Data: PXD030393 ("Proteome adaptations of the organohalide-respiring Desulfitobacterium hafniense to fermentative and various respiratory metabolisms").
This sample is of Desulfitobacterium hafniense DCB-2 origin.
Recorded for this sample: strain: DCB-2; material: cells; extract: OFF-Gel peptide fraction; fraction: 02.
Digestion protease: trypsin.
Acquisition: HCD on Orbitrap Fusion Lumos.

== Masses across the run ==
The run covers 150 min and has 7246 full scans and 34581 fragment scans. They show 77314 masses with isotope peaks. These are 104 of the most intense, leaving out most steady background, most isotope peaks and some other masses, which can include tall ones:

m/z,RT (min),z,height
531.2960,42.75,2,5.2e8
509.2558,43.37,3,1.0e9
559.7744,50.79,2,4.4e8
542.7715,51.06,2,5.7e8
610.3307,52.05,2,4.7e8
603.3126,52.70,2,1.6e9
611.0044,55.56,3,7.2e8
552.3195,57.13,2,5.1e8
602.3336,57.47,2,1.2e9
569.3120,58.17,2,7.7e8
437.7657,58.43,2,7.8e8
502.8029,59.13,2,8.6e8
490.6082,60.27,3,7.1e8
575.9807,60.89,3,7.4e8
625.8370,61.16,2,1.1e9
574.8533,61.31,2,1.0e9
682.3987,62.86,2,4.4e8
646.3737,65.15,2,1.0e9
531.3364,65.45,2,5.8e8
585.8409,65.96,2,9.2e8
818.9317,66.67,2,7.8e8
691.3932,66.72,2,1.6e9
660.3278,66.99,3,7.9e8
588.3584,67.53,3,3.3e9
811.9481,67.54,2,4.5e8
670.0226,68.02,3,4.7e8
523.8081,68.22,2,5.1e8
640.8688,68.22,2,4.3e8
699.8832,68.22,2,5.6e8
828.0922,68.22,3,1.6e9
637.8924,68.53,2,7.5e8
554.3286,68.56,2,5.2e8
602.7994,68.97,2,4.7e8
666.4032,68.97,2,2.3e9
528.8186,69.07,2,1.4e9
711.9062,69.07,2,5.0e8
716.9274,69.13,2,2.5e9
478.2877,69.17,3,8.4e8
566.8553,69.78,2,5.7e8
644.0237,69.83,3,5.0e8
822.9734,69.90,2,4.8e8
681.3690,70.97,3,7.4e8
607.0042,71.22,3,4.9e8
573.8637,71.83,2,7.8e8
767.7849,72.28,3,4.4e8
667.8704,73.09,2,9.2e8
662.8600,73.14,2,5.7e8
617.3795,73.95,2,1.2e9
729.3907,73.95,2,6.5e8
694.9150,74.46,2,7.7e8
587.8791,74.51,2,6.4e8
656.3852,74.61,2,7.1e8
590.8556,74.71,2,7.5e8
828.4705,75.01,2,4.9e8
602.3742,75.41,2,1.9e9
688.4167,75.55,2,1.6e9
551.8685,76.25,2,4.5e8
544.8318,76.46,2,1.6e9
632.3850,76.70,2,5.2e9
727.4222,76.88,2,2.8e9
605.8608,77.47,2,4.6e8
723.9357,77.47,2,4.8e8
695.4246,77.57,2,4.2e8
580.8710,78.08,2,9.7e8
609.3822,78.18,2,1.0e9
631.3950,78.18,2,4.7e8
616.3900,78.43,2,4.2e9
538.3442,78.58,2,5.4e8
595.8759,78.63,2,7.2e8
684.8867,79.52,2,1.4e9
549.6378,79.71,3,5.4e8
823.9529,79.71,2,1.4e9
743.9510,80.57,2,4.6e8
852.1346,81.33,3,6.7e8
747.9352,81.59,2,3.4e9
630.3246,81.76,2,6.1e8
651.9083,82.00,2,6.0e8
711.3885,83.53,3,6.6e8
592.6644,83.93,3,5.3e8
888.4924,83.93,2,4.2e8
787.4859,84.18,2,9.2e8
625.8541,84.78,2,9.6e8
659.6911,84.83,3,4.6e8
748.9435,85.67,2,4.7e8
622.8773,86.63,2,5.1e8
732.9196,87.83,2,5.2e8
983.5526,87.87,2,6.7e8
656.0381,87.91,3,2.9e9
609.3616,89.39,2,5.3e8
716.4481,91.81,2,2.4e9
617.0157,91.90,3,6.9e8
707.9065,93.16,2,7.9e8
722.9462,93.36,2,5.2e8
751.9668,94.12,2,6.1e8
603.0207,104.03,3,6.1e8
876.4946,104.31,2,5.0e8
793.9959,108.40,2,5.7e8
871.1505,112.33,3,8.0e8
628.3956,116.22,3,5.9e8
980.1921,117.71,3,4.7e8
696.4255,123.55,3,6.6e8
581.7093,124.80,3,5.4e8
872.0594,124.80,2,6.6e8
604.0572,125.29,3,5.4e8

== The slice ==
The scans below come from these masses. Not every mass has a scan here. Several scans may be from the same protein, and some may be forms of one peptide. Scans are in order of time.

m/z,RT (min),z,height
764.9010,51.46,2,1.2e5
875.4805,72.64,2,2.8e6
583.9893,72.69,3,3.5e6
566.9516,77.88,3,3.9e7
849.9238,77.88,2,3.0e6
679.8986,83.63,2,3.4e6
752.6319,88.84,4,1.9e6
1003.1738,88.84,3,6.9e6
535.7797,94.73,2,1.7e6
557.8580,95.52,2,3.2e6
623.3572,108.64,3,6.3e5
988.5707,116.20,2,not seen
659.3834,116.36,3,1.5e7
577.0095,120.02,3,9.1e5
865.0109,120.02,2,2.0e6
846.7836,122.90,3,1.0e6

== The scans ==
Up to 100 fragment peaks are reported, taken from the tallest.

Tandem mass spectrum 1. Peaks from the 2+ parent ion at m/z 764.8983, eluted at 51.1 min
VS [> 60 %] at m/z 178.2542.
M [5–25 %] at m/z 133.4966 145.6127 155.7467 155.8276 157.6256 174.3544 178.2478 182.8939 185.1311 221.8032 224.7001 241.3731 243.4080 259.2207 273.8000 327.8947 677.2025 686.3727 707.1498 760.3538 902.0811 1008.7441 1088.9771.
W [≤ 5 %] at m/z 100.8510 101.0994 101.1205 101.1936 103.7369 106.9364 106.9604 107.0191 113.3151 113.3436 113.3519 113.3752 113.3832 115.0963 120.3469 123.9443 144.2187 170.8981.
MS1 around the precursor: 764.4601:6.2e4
Peptide candidates: no reliable match

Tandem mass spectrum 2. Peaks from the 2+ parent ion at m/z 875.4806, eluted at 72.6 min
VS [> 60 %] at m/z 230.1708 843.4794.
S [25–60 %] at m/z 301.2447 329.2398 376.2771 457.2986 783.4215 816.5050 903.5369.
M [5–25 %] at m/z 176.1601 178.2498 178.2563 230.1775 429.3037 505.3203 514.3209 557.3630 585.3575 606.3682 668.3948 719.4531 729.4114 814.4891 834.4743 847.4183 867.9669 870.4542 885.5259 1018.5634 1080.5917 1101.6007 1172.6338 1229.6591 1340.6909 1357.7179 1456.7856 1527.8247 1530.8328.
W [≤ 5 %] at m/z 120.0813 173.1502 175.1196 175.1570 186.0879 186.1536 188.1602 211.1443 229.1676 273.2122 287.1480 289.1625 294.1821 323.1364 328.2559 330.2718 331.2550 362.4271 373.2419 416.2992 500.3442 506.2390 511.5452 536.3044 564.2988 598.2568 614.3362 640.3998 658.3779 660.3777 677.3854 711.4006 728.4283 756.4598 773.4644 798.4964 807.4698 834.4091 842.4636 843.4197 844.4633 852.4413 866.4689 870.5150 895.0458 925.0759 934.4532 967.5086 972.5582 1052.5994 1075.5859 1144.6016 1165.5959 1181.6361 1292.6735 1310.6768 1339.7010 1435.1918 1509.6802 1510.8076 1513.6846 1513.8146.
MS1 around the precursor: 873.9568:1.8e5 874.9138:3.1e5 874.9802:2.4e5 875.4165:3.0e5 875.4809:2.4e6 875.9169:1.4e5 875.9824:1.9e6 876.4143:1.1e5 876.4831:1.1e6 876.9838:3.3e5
Peptide candidates:
1. [TMT6plex]-VQGAM[Oxidation]DSPLTEK[TMT6plex] - very high, 99%
Peak identities: 230.17 intact tag, 301.24 a1+, 329.24 b1+, 376.28 y1+, 429.30 a2+, 457.30 b2+, 505.32 y2+, 514.32 b3+, 557.36 a4+, 585.36 b4+, 606.37 y3+, 668.39 b5-CH4SO+, 719.45 y4+, 783.42 b6-CH4SO+, 798.50 y5-H2O+, 816.51 y5+, 843.48 parent-CH4SO++, 847.42 b6+, 866.47 parent-H2O++, 870.45 b7-CH4SO+, 885.53 y6-H2O+, 903.54 y6+, 934.45 b7+, 967.51 b8-CH4SO+, 1018.56 y7+, 1080.59 b9-CH4SO+, 1101.60 y8-CH4SO+, 1165.60 y8+, 1172.63 y9-CH4SO+, 1181.64 b10-CH4SO+, 1229.66 y10-CH4SO+, 1310.68 b11-CH4SO+, 1357.72 y11-CH4SO+

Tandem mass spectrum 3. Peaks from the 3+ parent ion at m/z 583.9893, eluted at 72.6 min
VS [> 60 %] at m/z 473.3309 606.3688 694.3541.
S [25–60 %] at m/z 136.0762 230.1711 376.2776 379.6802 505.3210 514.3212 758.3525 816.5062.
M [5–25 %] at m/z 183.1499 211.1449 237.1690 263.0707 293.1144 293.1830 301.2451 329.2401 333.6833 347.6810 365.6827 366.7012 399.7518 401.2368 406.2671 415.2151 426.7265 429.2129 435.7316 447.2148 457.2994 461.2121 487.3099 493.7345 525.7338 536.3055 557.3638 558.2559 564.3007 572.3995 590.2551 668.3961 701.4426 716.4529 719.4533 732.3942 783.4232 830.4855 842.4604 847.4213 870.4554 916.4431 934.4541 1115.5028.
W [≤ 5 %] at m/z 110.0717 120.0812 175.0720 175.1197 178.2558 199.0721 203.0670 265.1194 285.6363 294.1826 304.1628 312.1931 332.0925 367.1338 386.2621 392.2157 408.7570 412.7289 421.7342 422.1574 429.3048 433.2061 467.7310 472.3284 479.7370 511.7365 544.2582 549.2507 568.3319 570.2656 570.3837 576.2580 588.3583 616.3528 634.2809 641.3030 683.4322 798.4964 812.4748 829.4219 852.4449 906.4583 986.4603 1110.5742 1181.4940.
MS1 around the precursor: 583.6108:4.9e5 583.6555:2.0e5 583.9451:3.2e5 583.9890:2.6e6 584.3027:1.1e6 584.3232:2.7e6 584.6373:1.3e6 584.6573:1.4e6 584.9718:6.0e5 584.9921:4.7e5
The same neutral mass as scan 2, in a different charge state and at about the same time. Shared peaks include scan 2's b3+, b6+, b7+, y1+, y2+, y3+, y4+ and y5+.
Peptide candidates:
1. [TMT6plex]-VQGAM[Oxidation]DSPLTEK[TMT6plex] - very high, 99%
Peak identities: 230.17 intact tag, 294.18 internal-PLT-H2O, 301.25 a1+, 312.19 internal-PLT, 329.24 b1+, 376.28 y1+, 399.75 y5-H2O++, 408.76 y5++, 429.30 a2+, 457.30 b2+, 487.31 y2-H2O+, 505.32 y2+, 514.32 b3+, 568.33 b4-NH3+, 588.36 y3-H2O+, 606.37 y3+, 668.40 b5-CH4SO+, 701.44 y4-H2O+, 719.45 y4+, 732.39 b5+, 783.42 b6-CH4SO+, 798.50 y5-H2O+, 816.51 y5+, 847.42 b6+, 870.46 b7-CH4SO+, 906.46 a7+, 916.44 b7-H2O+, 934.45 b7+

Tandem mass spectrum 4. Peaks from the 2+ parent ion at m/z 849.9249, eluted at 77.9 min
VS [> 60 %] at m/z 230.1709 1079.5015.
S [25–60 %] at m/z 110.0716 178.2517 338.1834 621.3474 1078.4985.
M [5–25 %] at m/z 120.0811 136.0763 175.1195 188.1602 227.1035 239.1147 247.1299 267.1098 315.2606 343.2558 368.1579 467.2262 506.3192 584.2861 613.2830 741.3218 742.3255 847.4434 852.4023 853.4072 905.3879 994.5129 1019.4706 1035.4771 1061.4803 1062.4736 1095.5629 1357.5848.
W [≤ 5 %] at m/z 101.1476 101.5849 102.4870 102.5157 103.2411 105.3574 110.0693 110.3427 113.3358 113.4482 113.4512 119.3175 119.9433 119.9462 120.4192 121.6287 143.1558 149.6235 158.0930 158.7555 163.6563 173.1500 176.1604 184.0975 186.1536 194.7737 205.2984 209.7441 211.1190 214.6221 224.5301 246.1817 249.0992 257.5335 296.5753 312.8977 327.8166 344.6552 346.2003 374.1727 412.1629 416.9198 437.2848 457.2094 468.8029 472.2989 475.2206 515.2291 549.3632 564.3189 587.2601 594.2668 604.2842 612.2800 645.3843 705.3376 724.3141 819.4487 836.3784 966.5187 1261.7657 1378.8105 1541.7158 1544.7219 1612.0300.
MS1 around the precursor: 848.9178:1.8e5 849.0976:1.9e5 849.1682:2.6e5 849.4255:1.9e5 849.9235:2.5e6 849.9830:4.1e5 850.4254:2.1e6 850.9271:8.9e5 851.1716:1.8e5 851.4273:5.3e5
Peptide candidates:
1. [TMT6plex]-LYDPEFTHEYR - very high, 99%
Peak identities: 110.07 imm(H), 120.08 imm(F), 136.08 imm(Y), 158.09 y1-NH3+, 175.12 y1+, 230.17 intact tag, 315.26 a1+, 338.18 y2+, 343.26 b1+, 344.66 y5-NH3++, 368.16 internal-THE, 374.17 internal-PEF, 467.23 y3+, 475.22 internal-PEFT, 506.32 b2+, 515.23 internal-EFTH, 587.26 y4-NH3+, 604.28 y4+, 612.28 internal-PEFTH, 621.35 b3+, 705.34 y5+, 741.32 internal-PEFTHE, 819.45 a5+, 847.44 b5+, 852.40 y6+, 853.41 y6+ M+1, 966.52 a6+, 994.51 b6+, 1061.48 y8-NH3+, 1078.50 y8+, 1095.56 b7+

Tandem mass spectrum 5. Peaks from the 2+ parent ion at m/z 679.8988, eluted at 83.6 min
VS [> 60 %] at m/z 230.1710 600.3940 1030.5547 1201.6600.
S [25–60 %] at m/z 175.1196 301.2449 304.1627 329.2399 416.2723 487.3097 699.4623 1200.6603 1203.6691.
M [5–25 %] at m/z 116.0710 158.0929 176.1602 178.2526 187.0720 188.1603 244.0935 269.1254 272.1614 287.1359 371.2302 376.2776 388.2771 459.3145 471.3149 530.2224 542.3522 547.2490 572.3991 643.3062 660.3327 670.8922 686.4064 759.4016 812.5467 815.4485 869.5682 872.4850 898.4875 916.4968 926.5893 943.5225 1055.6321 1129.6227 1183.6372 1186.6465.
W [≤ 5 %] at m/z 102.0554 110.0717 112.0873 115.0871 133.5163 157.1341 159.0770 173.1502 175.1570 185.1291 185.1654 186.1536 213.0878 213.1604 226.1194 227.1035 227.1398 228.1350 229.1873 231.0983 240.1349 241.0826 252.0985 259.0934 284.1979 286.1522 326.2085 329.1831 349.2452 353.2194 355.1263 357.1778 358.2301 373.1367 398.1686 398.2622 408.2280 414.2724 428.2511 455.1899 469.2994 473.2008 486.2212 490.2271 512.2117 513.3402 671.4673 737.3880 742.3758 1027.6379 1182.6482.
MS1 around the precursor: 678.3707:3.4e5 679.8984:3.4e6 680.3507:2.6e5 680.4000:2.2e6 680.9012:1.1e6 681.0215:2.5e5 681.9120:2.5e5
Peptide candidates:
1. [TMT6plex]-VSAIVLGGEER - very high, 99%
Peak identities: 102.06 imm(E), 112.09 imm(R-NH3), 157.13 internal-AI-CO, 158.09 y1-NH3+, 159.08 internal-SA, 175.12 y1+, 185.13 internal-AI, 185.17 internal-IV-CO, 187.07 internal-GE, 213.16 internal-IV, 228.14 internal-LGG, 230.17 intact tag, 231.10 internal-EE-CO, 241.08 internal-EE-H2O, 244.09 internal-GGE, 259.09 internal-EE, 272.16 internal-SAI, 284.20 internal-AIV, 286.15 y2-H2O+, 287.14 y2-NH3+, 301.24 a1+, 304.16 y2+, 329.24 b1+, 357.18 internal-LGGE, 371.23 internal-SAIV, 373.14 internal-GGEE, 388.28 a2+, 398.26 b2-H2O+, 416.27 b2+, 459.31 a3+, 469.30 b3-H2O+, 473.20 y4-NH3+, 487.31 b3+, 490.23 y4+, 530.22 y5-NH3+, 547.25 y5+, 572.40 a4+, 600.39 b4+, 643.31 y6-NH3+, 660.33 y6+, 670.89 parent-H2O++, 671.47 a5+, 699.46 b5+, 742.38 y7-NH3+, 759.40 y7+, 812.55 b6+, 869.57 b7+, 872.49 y8+, 926.59 b8+, 943.52 y9+, 1027.64 a9+, 1030.55 y10+, 1055.63 b9+

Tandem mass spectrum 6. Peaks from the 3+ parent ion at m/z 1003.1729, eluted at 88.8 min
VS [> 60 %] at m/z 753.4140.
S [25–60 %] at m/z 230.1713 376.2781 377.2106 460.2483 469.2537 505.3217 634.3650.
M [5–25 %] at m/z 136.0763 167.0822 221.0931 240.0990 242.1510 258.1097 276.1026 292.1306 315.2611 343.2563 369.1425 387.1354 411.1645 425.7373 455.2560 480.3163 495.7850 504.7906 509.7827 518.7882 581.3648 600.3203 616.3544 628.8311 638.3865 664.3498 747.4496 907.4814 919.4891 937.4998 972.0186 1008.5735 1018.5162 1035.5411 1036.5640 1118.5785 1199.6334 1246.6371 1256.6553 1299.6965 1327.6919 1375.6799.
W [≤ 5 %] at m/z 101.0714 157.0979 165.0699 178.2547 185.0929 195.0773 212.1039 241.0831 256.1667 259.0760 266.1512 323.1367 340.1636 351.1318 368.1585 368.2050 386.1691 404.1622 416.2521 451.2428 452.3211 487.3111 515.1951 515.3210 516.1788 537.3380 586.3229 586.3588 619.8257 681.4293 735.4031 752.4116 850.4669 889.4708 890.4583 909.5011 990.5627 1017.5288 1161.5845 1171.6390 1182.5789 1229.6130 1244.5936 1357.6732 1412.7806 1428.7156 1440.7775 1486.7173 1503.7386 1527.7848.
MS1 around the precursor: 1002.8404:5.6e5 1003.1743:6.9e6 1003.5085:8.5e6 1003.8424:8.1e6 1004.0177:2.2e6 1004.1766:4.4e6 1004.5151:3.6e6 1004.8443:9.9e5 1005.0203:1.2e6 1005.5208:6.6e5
Peptide candidates:
1. [TMT6plex]-LHTGDPSVYGAIQEQM[Oxidation]QC[Carbamidomethyl]LEEK[TMT6plex] - very high, 99%
Peak identities: 101.07 imm(Q), 136.08 imm(Y), 157.10 internal-PS-CO, 167.08 internal-PS-H2O, 185.09 internal-PS, 221.09 internal-YG, 230.17 intact tag, 240.10 internal-QE-H2O, 242.15 internal-IQ, 258.11 internal-QE, 276.10 internal-QM[Oxidation], 292.13 internal-YGA, 315.26 a1+, 343.26 b1+, 368.16 internal-QEQ-H2O, 368.21 b5-H2O++, 376.28 y1+, 377.21 b5++, 386.17 internal-QEQ, 404.16 internal-QM[Oxidation]Q, 411.16 internal-HTGD, 425.74 b6++, 452.32 a2+, 460.25 b7-H2O++, 469.25 b7++, 480.32 b2+, 487.31 y2-H2O+, 505.32 y2+, 509.78 b8-H2O++, 518.79 b8++, 581.36 b3+, 600.32 b9++, 616.35 y3-H2O+, 619.83 b10-H2O++, 628.83 b10++, 634.37 y3+, 638.39 b4+, 664.35 b11++, 735.40 b5-H2O+, 747.45 y4+, 753.41 b5+, 850.47 b6+, 889.47 y5-H2O+, 890.46 y5-NH3+, 907.48 y5+, 909.50 a7+, 919.49 b7-H2O+, 937.50 b7+, 1008.57 a8+, 1017.53 y6-H2O+, 1018.52 y6-NH3+, 1035.54 y6+, 1036.56 b8+, 1118.58 y7-CH4SO+, 1171.64 a9+, 1182.58 y7+, 1199.63 b9+, 1246.64 y8-CH4SO+, 1256.66 b10+, 1299.70 a11+, 1327.69 b11+, 1375.68 y9-CH4SO+, 1412.78 a12+, 1440.78 b12+, 1503.74 y10-CH4SO+

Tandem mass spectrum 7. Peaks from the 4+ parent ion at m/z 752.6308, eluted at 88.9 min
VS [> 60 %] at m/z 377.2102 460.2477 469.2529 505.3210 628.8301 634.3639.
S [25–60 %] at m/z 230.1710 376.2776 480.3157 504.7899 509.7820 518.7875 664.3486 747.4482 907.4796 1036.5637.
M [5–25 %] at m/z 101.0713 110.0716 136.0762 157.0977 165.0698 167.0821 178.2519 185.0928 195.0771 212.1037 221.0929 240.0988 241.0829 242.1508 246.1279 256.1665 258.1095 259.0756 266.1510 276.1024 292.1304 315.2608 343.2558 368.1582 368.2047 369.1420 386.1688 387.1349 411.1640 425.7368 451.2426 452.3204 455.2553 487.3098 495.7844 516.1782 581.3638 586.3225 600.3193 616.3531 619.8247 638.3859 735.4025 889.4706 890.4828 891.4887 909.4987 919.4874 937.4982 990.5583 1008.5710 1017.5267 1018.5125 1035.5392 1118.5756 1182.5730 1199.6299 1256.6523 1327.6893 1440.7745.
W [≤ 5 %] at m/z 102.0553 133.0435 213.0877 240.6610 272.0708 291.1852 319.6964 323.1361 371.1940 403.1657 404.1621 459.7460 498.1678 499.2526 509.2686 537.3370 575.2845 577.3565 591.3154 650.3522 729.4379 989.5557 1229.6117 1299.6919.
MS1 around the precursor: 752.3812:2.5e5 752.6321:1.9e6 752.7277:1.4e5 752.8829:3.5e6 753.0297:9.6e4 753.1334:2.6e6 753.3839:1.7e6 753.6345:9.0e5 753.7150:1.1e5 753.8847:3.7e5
The same neutral mass as scan 6, in a different charge state and at about the same time. Recurring here: that scan's b12+, y1+, y2+, y3+, y4+, y5+, y6+ and y7+.
Peptide candidates:
1. [TMT6plex]-LHTGDPSVYGAIQEQM[Oxidation]QC[Carbamidomethyl]LEEK[TMT6plex] - very high, 99%
Peak identities: 101.07 imm(Q), 102.06 imm(E), 110.07 imm(H), 133.04 imm(C(cam)), 136.08 imm(Y), 157.10 internal-PS-CO, 167.08 internal-PS-H2O, 185.09 internal-PS, 213.09 internal-DP, 221.09 internal-YG, 230.17 intact tag, 240.10 internal-QE-H2O, 240.66 b2++, 242.15 internal-IQ, 258.11 internal-QE, 276.10 internal-QM[Oxidation], 291.19 b3++, 292.13 internal-YGA, 315.26 a1+, 319.70 b4++, 343.26 b1+, 368.16 internal-QEQ-H2O, 368.20 b5-H2O++, 371.19 internal-IQE, 376.28 y1+, 377.21 b5++, 386.17 internal-QEQ, 403.17 internal-C[Carbamidomethyl]LE, 404.16 internal-QM[Oxidation]Q, 411.16 internal-HTGD, 425.74 b6++, 452.32 a2+, 460.25 b7-H2O++, 469.25 b7++, 480.32 b2+, 487.31 y2-H2O+, 499.25 internal-IQEQ, 505.32 y2+, 509.27 y6-H2O++, 509.78 b8-H2O++, 518.79 b8++, 575.28 internal-PSVYGA, 581.36 b3+, 591.32 b9-H2O++, 600.32 b9++, 616.35 y3-H2O+, 619.82 b10-H2O++, 628.83 b10++, 634.36 y3+, 638.39 b4+, 664.35 b11++, 729.44 y4-H2O+, 735.40 b5-H2O+, 747.45 y4+, 889.47 y5-H2O+, 907.48 y5+, 909.50 a7+, 919.49 b7-H2O+, 937.50 b7+, 1008.57 a8+, 1017.53 y6-H2O+, 1018.51 y6-NH3+, 1035.54 y6+, 1036.56 b8+, 1118.58 y7-CH4SO+, 1182.57 y7+, 1199.63 b9+, 1256.65 b10+, 1299.69 a11+, 1327.69 b11+, 1440.77 b12+

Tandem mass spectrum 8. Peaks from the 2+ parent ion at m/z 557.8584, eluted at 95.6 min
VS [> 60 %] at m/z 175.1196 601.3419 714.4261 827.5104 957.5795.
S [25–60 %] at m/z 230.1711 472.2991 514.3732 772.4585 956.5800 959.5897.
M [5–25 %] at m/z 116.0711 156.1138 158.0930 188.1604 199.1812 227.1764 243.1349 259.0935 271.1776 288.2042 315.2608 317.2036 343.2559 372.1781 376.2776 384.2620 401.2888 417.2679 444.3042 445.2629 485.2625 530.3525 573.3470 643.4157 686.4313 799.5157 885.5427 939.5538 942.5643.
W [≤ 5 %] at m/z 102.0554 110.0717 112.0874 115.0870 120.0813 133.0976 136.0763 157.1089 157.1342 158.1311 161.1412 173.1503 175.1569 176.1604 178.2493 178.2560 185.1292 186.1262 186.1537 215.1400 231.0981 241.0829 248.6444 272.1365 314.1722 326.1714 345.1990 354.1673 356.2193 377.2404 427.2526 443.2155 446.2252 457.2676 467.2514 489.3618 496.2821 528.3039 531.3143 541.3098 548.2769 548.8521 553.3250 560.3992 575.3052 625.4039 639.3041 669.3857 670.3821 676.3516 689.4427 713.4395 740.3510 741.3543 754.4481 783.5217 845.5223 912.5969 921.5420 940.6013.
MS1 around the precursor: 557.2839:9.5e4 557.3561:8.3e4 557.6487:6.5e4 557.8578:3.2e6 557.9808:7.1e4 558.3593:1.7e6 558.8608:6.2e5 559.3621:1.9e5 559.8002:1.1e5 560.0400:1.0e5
Peptide candidates:
1. [TMT6plex]-IEEILIR - high, 95%
2. [TMT6plex]-LEELLLR - very low, 5%
Leucine and isoleucine cannot be told apart here.
Peak identities (top candidate): 102.06 imm(E), 112.09 imm(R-NH3), 157.11 y1-H2O+, 158.09 y1-NH3+, 175.12 y1+, 199.18 internal-IL-CO, 215.14 internal-EI-CO, 227.18 internal-IL, 230.17 intact tag, 231.10 internal-EE-CO, 241.08 internal-EE-H2O, 243.13 internal-EI, 259.09 internal-EE, 271.18 y2-NH3+, 288.20 y2+, 315.26 a1+, 343.26 b1+, 354.17 internal-EEI-H2O, 356.22 internal-EIL, 372.18 internal-EEI, 384.26 y3-NH3+, 401.29 y3+, 444.30 a2+, 472.30 b2+, 485.26 internal-EEIL, 514.37 y4+, 548.85 parent-H2O++, 573.35 a3+, 601.34 b3+, 625.40 y5-H2O+, 643.42 y5+, 686.43 a4+, 714.43 b4+, 754.45 y6-H2O+, 772.46 y6+, 799.52 a5+, 827.51 b5+, 912.60 a6+, 940.60 b6+

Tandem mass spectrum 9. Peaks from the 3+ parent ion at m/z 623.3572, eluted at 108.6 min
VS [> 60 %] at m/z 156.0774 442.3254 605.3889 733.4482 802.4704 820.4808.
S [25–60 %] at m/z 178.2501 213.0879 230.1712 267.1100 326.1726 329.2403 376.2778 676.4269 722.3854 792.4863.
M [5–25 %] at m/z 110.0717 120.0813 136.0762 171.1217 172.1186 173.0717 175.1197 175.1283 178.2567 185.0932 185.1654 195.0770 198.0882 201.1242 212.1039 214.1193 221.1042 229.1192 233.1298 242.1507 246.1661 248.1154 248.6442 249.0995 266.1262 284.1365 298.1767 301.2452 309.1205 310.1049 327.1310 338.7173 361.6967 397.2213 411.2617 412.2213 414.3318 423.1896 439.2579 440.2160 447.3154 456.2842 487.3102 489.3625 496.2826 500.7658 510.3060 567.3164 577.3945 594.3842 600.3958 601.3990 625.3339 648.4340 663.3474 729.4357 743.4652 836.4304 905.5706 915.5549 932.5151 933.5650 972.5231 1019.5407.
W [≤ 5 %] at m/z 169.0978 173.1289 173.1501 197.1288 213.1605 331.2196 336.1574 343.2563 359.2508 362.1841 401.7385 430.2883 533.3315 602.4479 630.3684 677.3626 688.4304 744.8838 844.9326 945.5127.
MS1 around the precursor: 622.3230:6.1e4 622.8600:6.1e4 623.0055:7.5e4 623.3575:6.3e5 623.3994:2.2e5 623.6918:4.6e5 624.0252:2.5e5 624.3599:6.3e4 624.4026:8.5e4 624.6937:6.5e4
Peptide candidates:
1. [TMT6plex]-VIYAGSLVNPDILQH - very high, 99%
Peak identities: 110.07 imm(H), 136.08 imm(Y), 156.08 y1+, 173.13 internal-SL-CO, 185.09 internal-PD-CO, 185.17 internal-LV-CO, 201.12 internal-SL, 212.10 internal-NP, 213.09 internal-PD, 213.16 internal-LV, 214.12 internal-VN, 229.12 internal-DI, 230.17 intact tag, 242.15 internal-LQ, 266.13 y2-H2O+, 267.11 y2-NH3+, 284.14 y2+, 301.25 a1+, 326.17 internal-PDI, 327.13 internal-NPD, 329.24 b1+, 361.70 y6++, 397.22 y3+, 414.33 a2+, 439.26 internal-PDIL, 440.22 internal-NPDI, 442.33 b2+, 510.31 y4+, 567.32 internal-PDILQ, 577.39 a3+, 605.39 b3+, 625.33 y5+, 648.43 a4+, 676.43 b4+, 722.39 y6+, 733.45 b5+, 792.49 a6+, 802.47 b6-H2O+, 820.48 b6+, 836.43 y7+, 905.57 a7+, 915.55 b7-H2O+, 933.57 b7+

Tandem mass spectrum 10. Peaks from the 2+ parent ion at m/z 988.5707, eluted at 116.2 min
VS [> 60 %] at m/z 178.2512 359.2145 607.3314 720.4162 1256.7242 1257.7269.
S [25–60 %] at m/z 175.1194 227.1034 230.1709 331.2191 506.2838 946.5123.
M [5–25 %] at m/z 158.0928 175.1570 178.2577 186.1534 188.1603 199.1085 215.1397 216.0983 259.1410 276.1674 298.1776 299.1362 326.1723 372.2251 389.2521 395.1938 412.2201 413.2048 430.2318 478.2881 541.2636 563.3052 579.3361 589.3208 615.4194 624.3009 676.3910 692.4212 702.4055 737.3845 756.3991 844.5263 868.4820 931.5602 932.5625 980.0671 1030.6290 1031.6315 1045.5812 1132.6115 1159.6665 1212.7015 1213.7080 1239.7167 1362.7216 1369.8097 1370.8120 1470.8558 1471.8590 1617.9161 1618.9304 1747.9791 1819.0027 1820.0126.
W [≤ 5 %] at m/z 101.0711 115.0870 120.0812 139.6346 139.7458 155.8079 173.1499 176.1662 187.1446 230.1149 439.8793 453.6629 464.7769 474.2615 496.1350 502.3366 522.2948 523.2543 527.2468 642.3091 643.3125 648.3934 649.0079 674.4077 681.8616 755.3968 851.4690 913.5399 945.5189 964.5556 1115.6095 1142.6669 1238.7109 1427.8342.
Peptide candidates:
1. [TMT6plex]-EFTLPEVSQTLILTR - very high, 99%
Peak identities: 101.07 imm(Q), 120.08 imm(F), 158.09 y1-NH3+, 175.12 y1+, 187.14 internal-TL-CO, 199.11 internal-PE-CO, 215.14 internal-TL, 216.10 internal-SQ, 227.10 internal-PE, 230.11 internal-QT, 230.17 intact tag, 259.14 y2-NH3+, 276.17 y2+, 326.17 internal-PEV, 331.22 a1+, 359.21 b1+, 372.23 y3-NH3+, 389.25 y3+, 413.20 internal-PEVS, 430.23 internal-SQTL, 478.29 a2+, 502.34 y4+, 506.28 b2+, 541.26 internal-PEVSQ, 579.34 a3+, 589.32 b3-H2O+, 607.33 b3+, 615.42 y5+, 642.31 internal-PEVSQT, 692.42 a4+, 702.41 b4-H2O+, 720.42 b4+, 844.53 y7+, 931.56 y8+, 932.56 y8+ M+1, 946.51 b6+, 1030.63 y9+, 1045.58 b7+, 1132.61 b8+, 1159.67 y10+, 1238.71 y11-H2O+, 1256.72 y11+, 1369.81 y12+, 1470.86 y13+, 1617.92 y14+

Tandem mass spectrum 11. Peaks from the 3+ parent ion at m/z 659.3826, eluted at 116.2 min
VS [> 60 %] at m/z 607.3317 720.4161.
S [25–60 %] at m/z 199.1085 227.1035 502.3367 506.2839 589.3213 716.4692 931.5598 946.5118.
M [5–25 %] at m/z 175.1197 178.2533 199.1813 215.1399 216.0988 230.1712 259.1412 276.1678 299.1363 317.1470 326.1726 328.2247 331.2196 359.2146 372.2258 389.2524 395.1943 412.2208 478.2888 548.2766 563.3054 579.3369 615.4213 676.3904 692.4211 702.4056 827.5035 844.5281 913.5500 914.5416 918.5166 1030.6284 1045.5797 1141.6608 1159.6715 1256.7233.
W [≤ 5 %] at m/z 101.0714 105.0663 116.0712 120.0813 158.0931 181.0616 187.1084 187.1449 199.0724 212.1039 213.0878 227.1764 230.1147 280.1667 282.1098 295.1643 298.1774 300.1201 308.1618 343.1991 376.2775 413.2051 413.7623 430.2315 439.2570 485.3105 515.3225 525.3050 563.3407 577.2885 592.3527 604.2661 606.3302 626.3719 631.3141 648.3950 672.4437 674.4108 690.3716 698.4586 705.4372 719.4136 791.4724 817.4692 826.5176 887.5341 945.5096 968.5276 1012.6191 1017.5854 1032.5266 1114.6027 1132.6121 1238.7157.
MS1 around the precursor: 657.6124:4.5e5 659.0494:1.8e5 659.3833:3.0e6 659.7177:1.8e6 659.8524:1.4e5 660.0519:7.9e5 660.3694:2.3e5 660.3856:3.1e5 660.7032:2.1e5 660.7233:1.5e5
The same neutral mass as scan 10, at another charge and at about the same time. Recurring here: that scan's y3+, y4+, y5+, y7+, y8+, y9+, y10+ and y11+.
Peptide candidates:
1. [TMT6plex]-EFTLPEVSQTLILTR - very high, 99%
Peak identities: 101.07 imm(Q), 120.08 imm(F), 158.09 y1-NH3+, 175.12 y1+, 187.11 internal-VS, 187.14 internal-TL-CO, 199.11 internal-PE-CO, 199.18 internal-LI-CO, 212.10 internal-QT-H2O, 215.14 internal-TL, 216.10 internal-SQ, 227.10 internal-PE, 227.18 internal-LI, 230.11 internal-QT, 230.17 intact tag, 259.14 y2-NH3+, 276.17 y2+, 299.14 internal-SQT-H2O, 308.16 internal-PEV-H2O, 317.15 internal-SQT, 326.17 internal-PEV, 328.22 internal-TLI, 331.22 a1+, 343.20 internal-QTL, 359.21 b1+, 372.23 y3-NH3+, 389.25 y3+, 413.21 internal-PEVS, 413.76 y7-H2O++, 430.23 internal-SQTL, 439.26 internal-LPEV, 478.29 a2+, 485.31 y4-NH3+, 502.34 y4+, 506.28 b2+, 579.34 a3+, 589.32 b3-H2O+, 607.33 b3+, 615.42 y5+, 692.42 a4+, 698.46 y6-H2O+, 702.41 b4-H2O+, 716.47 y6+, 720.42 b4+, 817.47 b5+, 826.52 y7-H2O+, 827.50 y7-NH3+, 844.53 y7+, 913.55 y8-H2O+, 914.54 y8-NH3+, 918.52 a6+, 931.56 y8+, 946.51 b6+, 1012.62 y9-H2O+, 1017.59 a7+, 1030.63 y9+, 1045.58 b7+, 1114.60 b8-H2O+, 1132.61 b8+, 1141.66 y10-H2O+, 1159.67 y10+, 1238.72 y11-H2O+, 1256.72 y11+

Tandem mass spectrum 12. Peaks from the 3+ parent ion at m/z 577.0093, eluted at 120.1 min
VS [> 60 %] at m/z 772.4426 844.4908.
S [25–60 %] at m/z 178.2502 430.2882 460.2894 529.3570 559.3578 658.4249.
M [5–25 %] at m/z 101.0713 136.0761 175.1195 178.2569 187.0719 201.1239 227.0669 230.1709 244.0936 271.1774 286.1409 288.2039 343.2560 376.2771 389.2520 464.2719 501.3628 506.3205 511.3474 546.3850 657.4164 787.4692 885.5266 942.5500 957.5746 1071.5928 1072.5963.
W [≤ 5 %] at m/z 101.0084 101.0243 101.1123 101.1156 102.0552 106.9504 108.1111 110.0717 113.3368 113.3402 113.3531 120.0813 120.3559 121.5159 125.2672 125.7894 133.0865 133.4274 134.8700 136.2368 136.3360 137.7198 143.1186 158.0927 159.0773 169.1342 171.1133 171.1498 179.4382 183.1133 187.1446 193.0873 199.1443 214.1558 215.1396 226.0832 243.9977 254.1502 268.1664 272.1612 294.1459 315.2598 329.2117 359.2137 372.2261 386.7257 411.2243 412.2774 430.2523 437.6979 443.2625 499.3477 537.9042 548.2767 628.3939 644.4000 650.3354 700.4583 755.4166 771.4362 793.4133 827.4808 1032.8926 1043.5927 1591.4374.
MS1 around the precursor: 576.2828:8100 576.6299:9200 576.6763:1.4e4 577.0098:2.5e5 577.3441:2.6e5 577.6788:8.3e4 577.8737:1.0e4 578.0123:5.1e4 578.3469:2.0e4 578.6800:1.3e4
Peptide candidates:
1. [TMT6plex]-LSVQDIGEVVATLR - very high, 99%
Peak identities: 101.07 imm(Q), 102.06 imm(E), 143.12 internal-IG-CO, 158.09 y1-NH3+, 159.08 internal-GE-CO, 171.11 internal-IG, 171.15 internal-VV-CO, 175.12 y1+, 187.07 internal-GE, 187.14 internal-TL-CO, 199.14 internal-VV, 215.14 internal-TL, 230.17 intact tag, 244.09 internal-QD, 254.15 internal-VAT-H2O, 271.18 y2-NH3+, 272.16 internal-VAT, 286.14 internal-DIG, 288.20 y2+, 315.26 a1+, 343.26 b1+, 372.23 y3-NH3+, 389.25 y3+, 412.28 b2-H2O+, 430.29 b2+, 443.26 y4-NH3+, 460.29 y4+, 501.36 a3+, 511.35 b3-H2O+, 529.36 b3+, 559.36 y5+, 657.42 b4+, 658.42 y6+, 755.42 b5-NH3+, 772.44 b5+, 787.47 y7+, 844.49 y8+, 885.53 b6+, 942.55 b7+, 957.57 y9+, 1043.59 a8+, 1071.59 b8+, 1072.60 y10+

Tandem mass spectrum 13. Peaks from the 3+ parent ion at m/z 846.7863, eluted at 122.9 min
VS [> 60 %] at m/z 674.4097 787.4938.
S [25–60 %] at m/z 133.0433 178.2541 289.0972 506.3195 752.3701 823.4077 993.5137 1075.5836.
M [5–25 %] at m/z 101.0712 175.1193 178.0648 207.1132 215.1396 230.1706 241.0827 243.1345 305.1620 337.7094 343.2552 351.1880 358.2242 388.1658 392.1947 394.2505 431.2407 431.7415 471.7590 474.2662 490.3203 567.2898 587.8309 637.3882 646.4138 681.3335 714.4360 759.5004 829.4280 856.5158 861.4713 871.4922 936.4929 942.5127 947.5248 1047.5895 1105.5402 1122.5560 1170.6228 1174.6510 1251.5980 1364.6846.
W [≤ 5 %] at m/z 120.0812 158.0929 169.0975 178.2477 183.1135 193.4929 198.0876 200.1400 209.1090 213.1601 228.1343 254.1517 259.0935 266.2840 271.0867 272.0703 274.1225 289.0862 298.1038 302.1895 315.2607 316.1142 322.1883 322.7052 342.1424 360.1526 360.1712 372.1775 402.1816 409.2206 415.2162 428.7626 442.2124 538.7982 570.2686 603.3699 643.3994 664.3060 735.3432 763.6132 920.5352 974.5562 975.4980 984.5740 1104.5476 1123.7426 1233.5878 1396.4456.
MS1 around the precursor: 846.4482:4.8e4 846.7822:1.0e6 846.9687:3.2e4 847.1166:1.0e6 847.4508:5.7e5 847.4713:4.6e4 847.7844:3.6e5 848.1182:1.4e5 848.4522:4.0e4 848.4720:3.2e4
Peptide candidates:
1. [TMT6plex]-LYPAIC[Carbamidomethyl]QVLEEGIAANGTSFR - very high, 99%
Peak identities: 101.07 imm(Q), 120.08 imm(F), 133.04 imm(C(cam)), 158.09 y1-NH3+, 169.10 internal-PA, 175.12 y1+, 200.14 internal-QV-CO, 213.16 internal-VL, 215.14 internal-LE-CO, 228.13 internal-QV, 230.17 intact tag, 241.08 internal-EE-H2O, 243.13 internal-LE, 259.09 internal-EE, 274.12 internal-IC[Carbamidomethyl], 289.10 internal-C[Carbamidomethyl]Q, 298.10 internal-EEG-H2O, 305.16 y2-NH3+, 315.26 a1+, 316.11 internal-EEG, 322.19 y2+, 343.26 b1+, 360.15 internal-NGTS, 372.18 internal-LEE, 388.17 internal-C[Carbamidomethyl]QV, 392.19 y3-NH3+, 402.18 internal-IC[Carbamidomethyl]Q, 409.22 y3+, 442.21 internal-PAIC[Carbamidomethyl], 506.32 b2+, 567.29 y5+, 570.27 internal-PAIC[Carbamidomethyl]Q, 603.37 b3+, 646.41 a4+, 664.31 y6-NH3+, 674.41 b4+, 681.33 y6+, 735.34 y7-NH3+, 752.37 y7+, 759.50 a5+, 787.49 b5+, 823.41 y8+, 936.49 y9+, 947.52 b6+, 975.50 y10-H2O+, 993.51 y10+, 1047.59 a7+, 1075.58 b7+, 1104.55 y11-H2O+, 1105.54 y11-NH3+, 1122.56 y11+, 1174.65 b8+, 1233.59 y12-H2O+, 1251.60 y12+, 1364.68 y13+

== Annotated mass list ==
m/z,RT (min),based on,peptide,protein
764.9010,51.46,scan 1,unassigned,-
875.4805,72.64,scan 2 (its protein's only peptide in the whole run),[TMT6plex]-VQGAM[Oxidation]DSPLTEK[TMT6plex],Phosphoglycerate mutase (B8FYT9) (rests on one peptide)
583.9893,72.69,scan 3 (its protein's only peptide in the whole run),[TMT6plex]-VQGAM[Oxidation]DSPLTEK[TMT6plex],Phosphoglycerate mutase (B8FYT9) (rests on one peptide)
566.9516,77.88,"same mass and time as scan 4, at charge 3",[TMT6plex]-LYDPEFTHEYR,Precorrin-4 C11-methyltransferase (B8G236)
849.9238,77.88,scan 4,[TMT6plex]-LYDPEFTHEYR,Precorrin-4 C11-methyltransferase (B8G236)
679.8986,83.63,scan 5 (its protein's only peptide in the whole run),[TMT6plex]-VSAIVLGGEER,ispD (rests on one peptide)
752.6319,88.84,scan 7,[TMT6plex]-LHTGDPSVYGAIQEQM[Oxidation]QC[Carbamidomethyl]LEEK[TMT6plex],Precorrin-4 C11-methyltransferase (B8G236)
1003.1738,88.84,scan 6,[TMT6plex]-LHTGDPSVYGAIQEQM[Oxidation]QC[Carbamidomethyl]LEEK[TMT6plex],Precorrin-4 C11-methyltransferase (B8G236)
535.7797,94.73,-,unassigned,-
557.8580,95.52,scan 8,[TMT6plex]-IEEILIR,mutM
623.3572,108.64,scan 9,[TMT6plex]-VIYAGSLVNPDILQH,Precorrin-4 C11-methyltransferase (B8G236)
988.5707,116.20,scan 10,[TMT6plex]-EFTLPEVSQTLILTR,Precorrin-4 C11-methyltransferase (B8G236)
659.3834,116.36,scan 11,[TMT6plex]-EFTLPEVSQTLILTR,Precorrin-4 C11-methyltransferase (B8G236)
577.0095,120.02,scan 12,[TMT6plex]-LSVQDIGEVVATLR,Precorrin-4 C11-methyltransferase (B8G236)
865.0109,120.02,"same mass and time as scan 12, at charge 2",[TMT6plex]-LSVQDIGEVVATLR,Precorrin-4 C11-methyltransferase (B8G236)
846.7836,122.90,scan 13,[TMT6plex]-LYPAIC[Carbamidomethyl]QVLEEGIAANGTSFR,mutM

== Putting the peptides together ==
- Scans 4, 6, 7, 9, 10, 11 and 12: 5 peptides of Precorrin-4 C11-methyltransferase (Dhaf_1298, B8G236). These scans cover residues 39-53, 88-109, 132-146, 173-186 and 246-256 of its 261 residues.
- Scans 8 and 13: 2 peptides of Formamidopyrimidine-DNA glycosylase (mutM, B8FU83). These scans cover residues 23-29 and 202-222 of its 273 residues.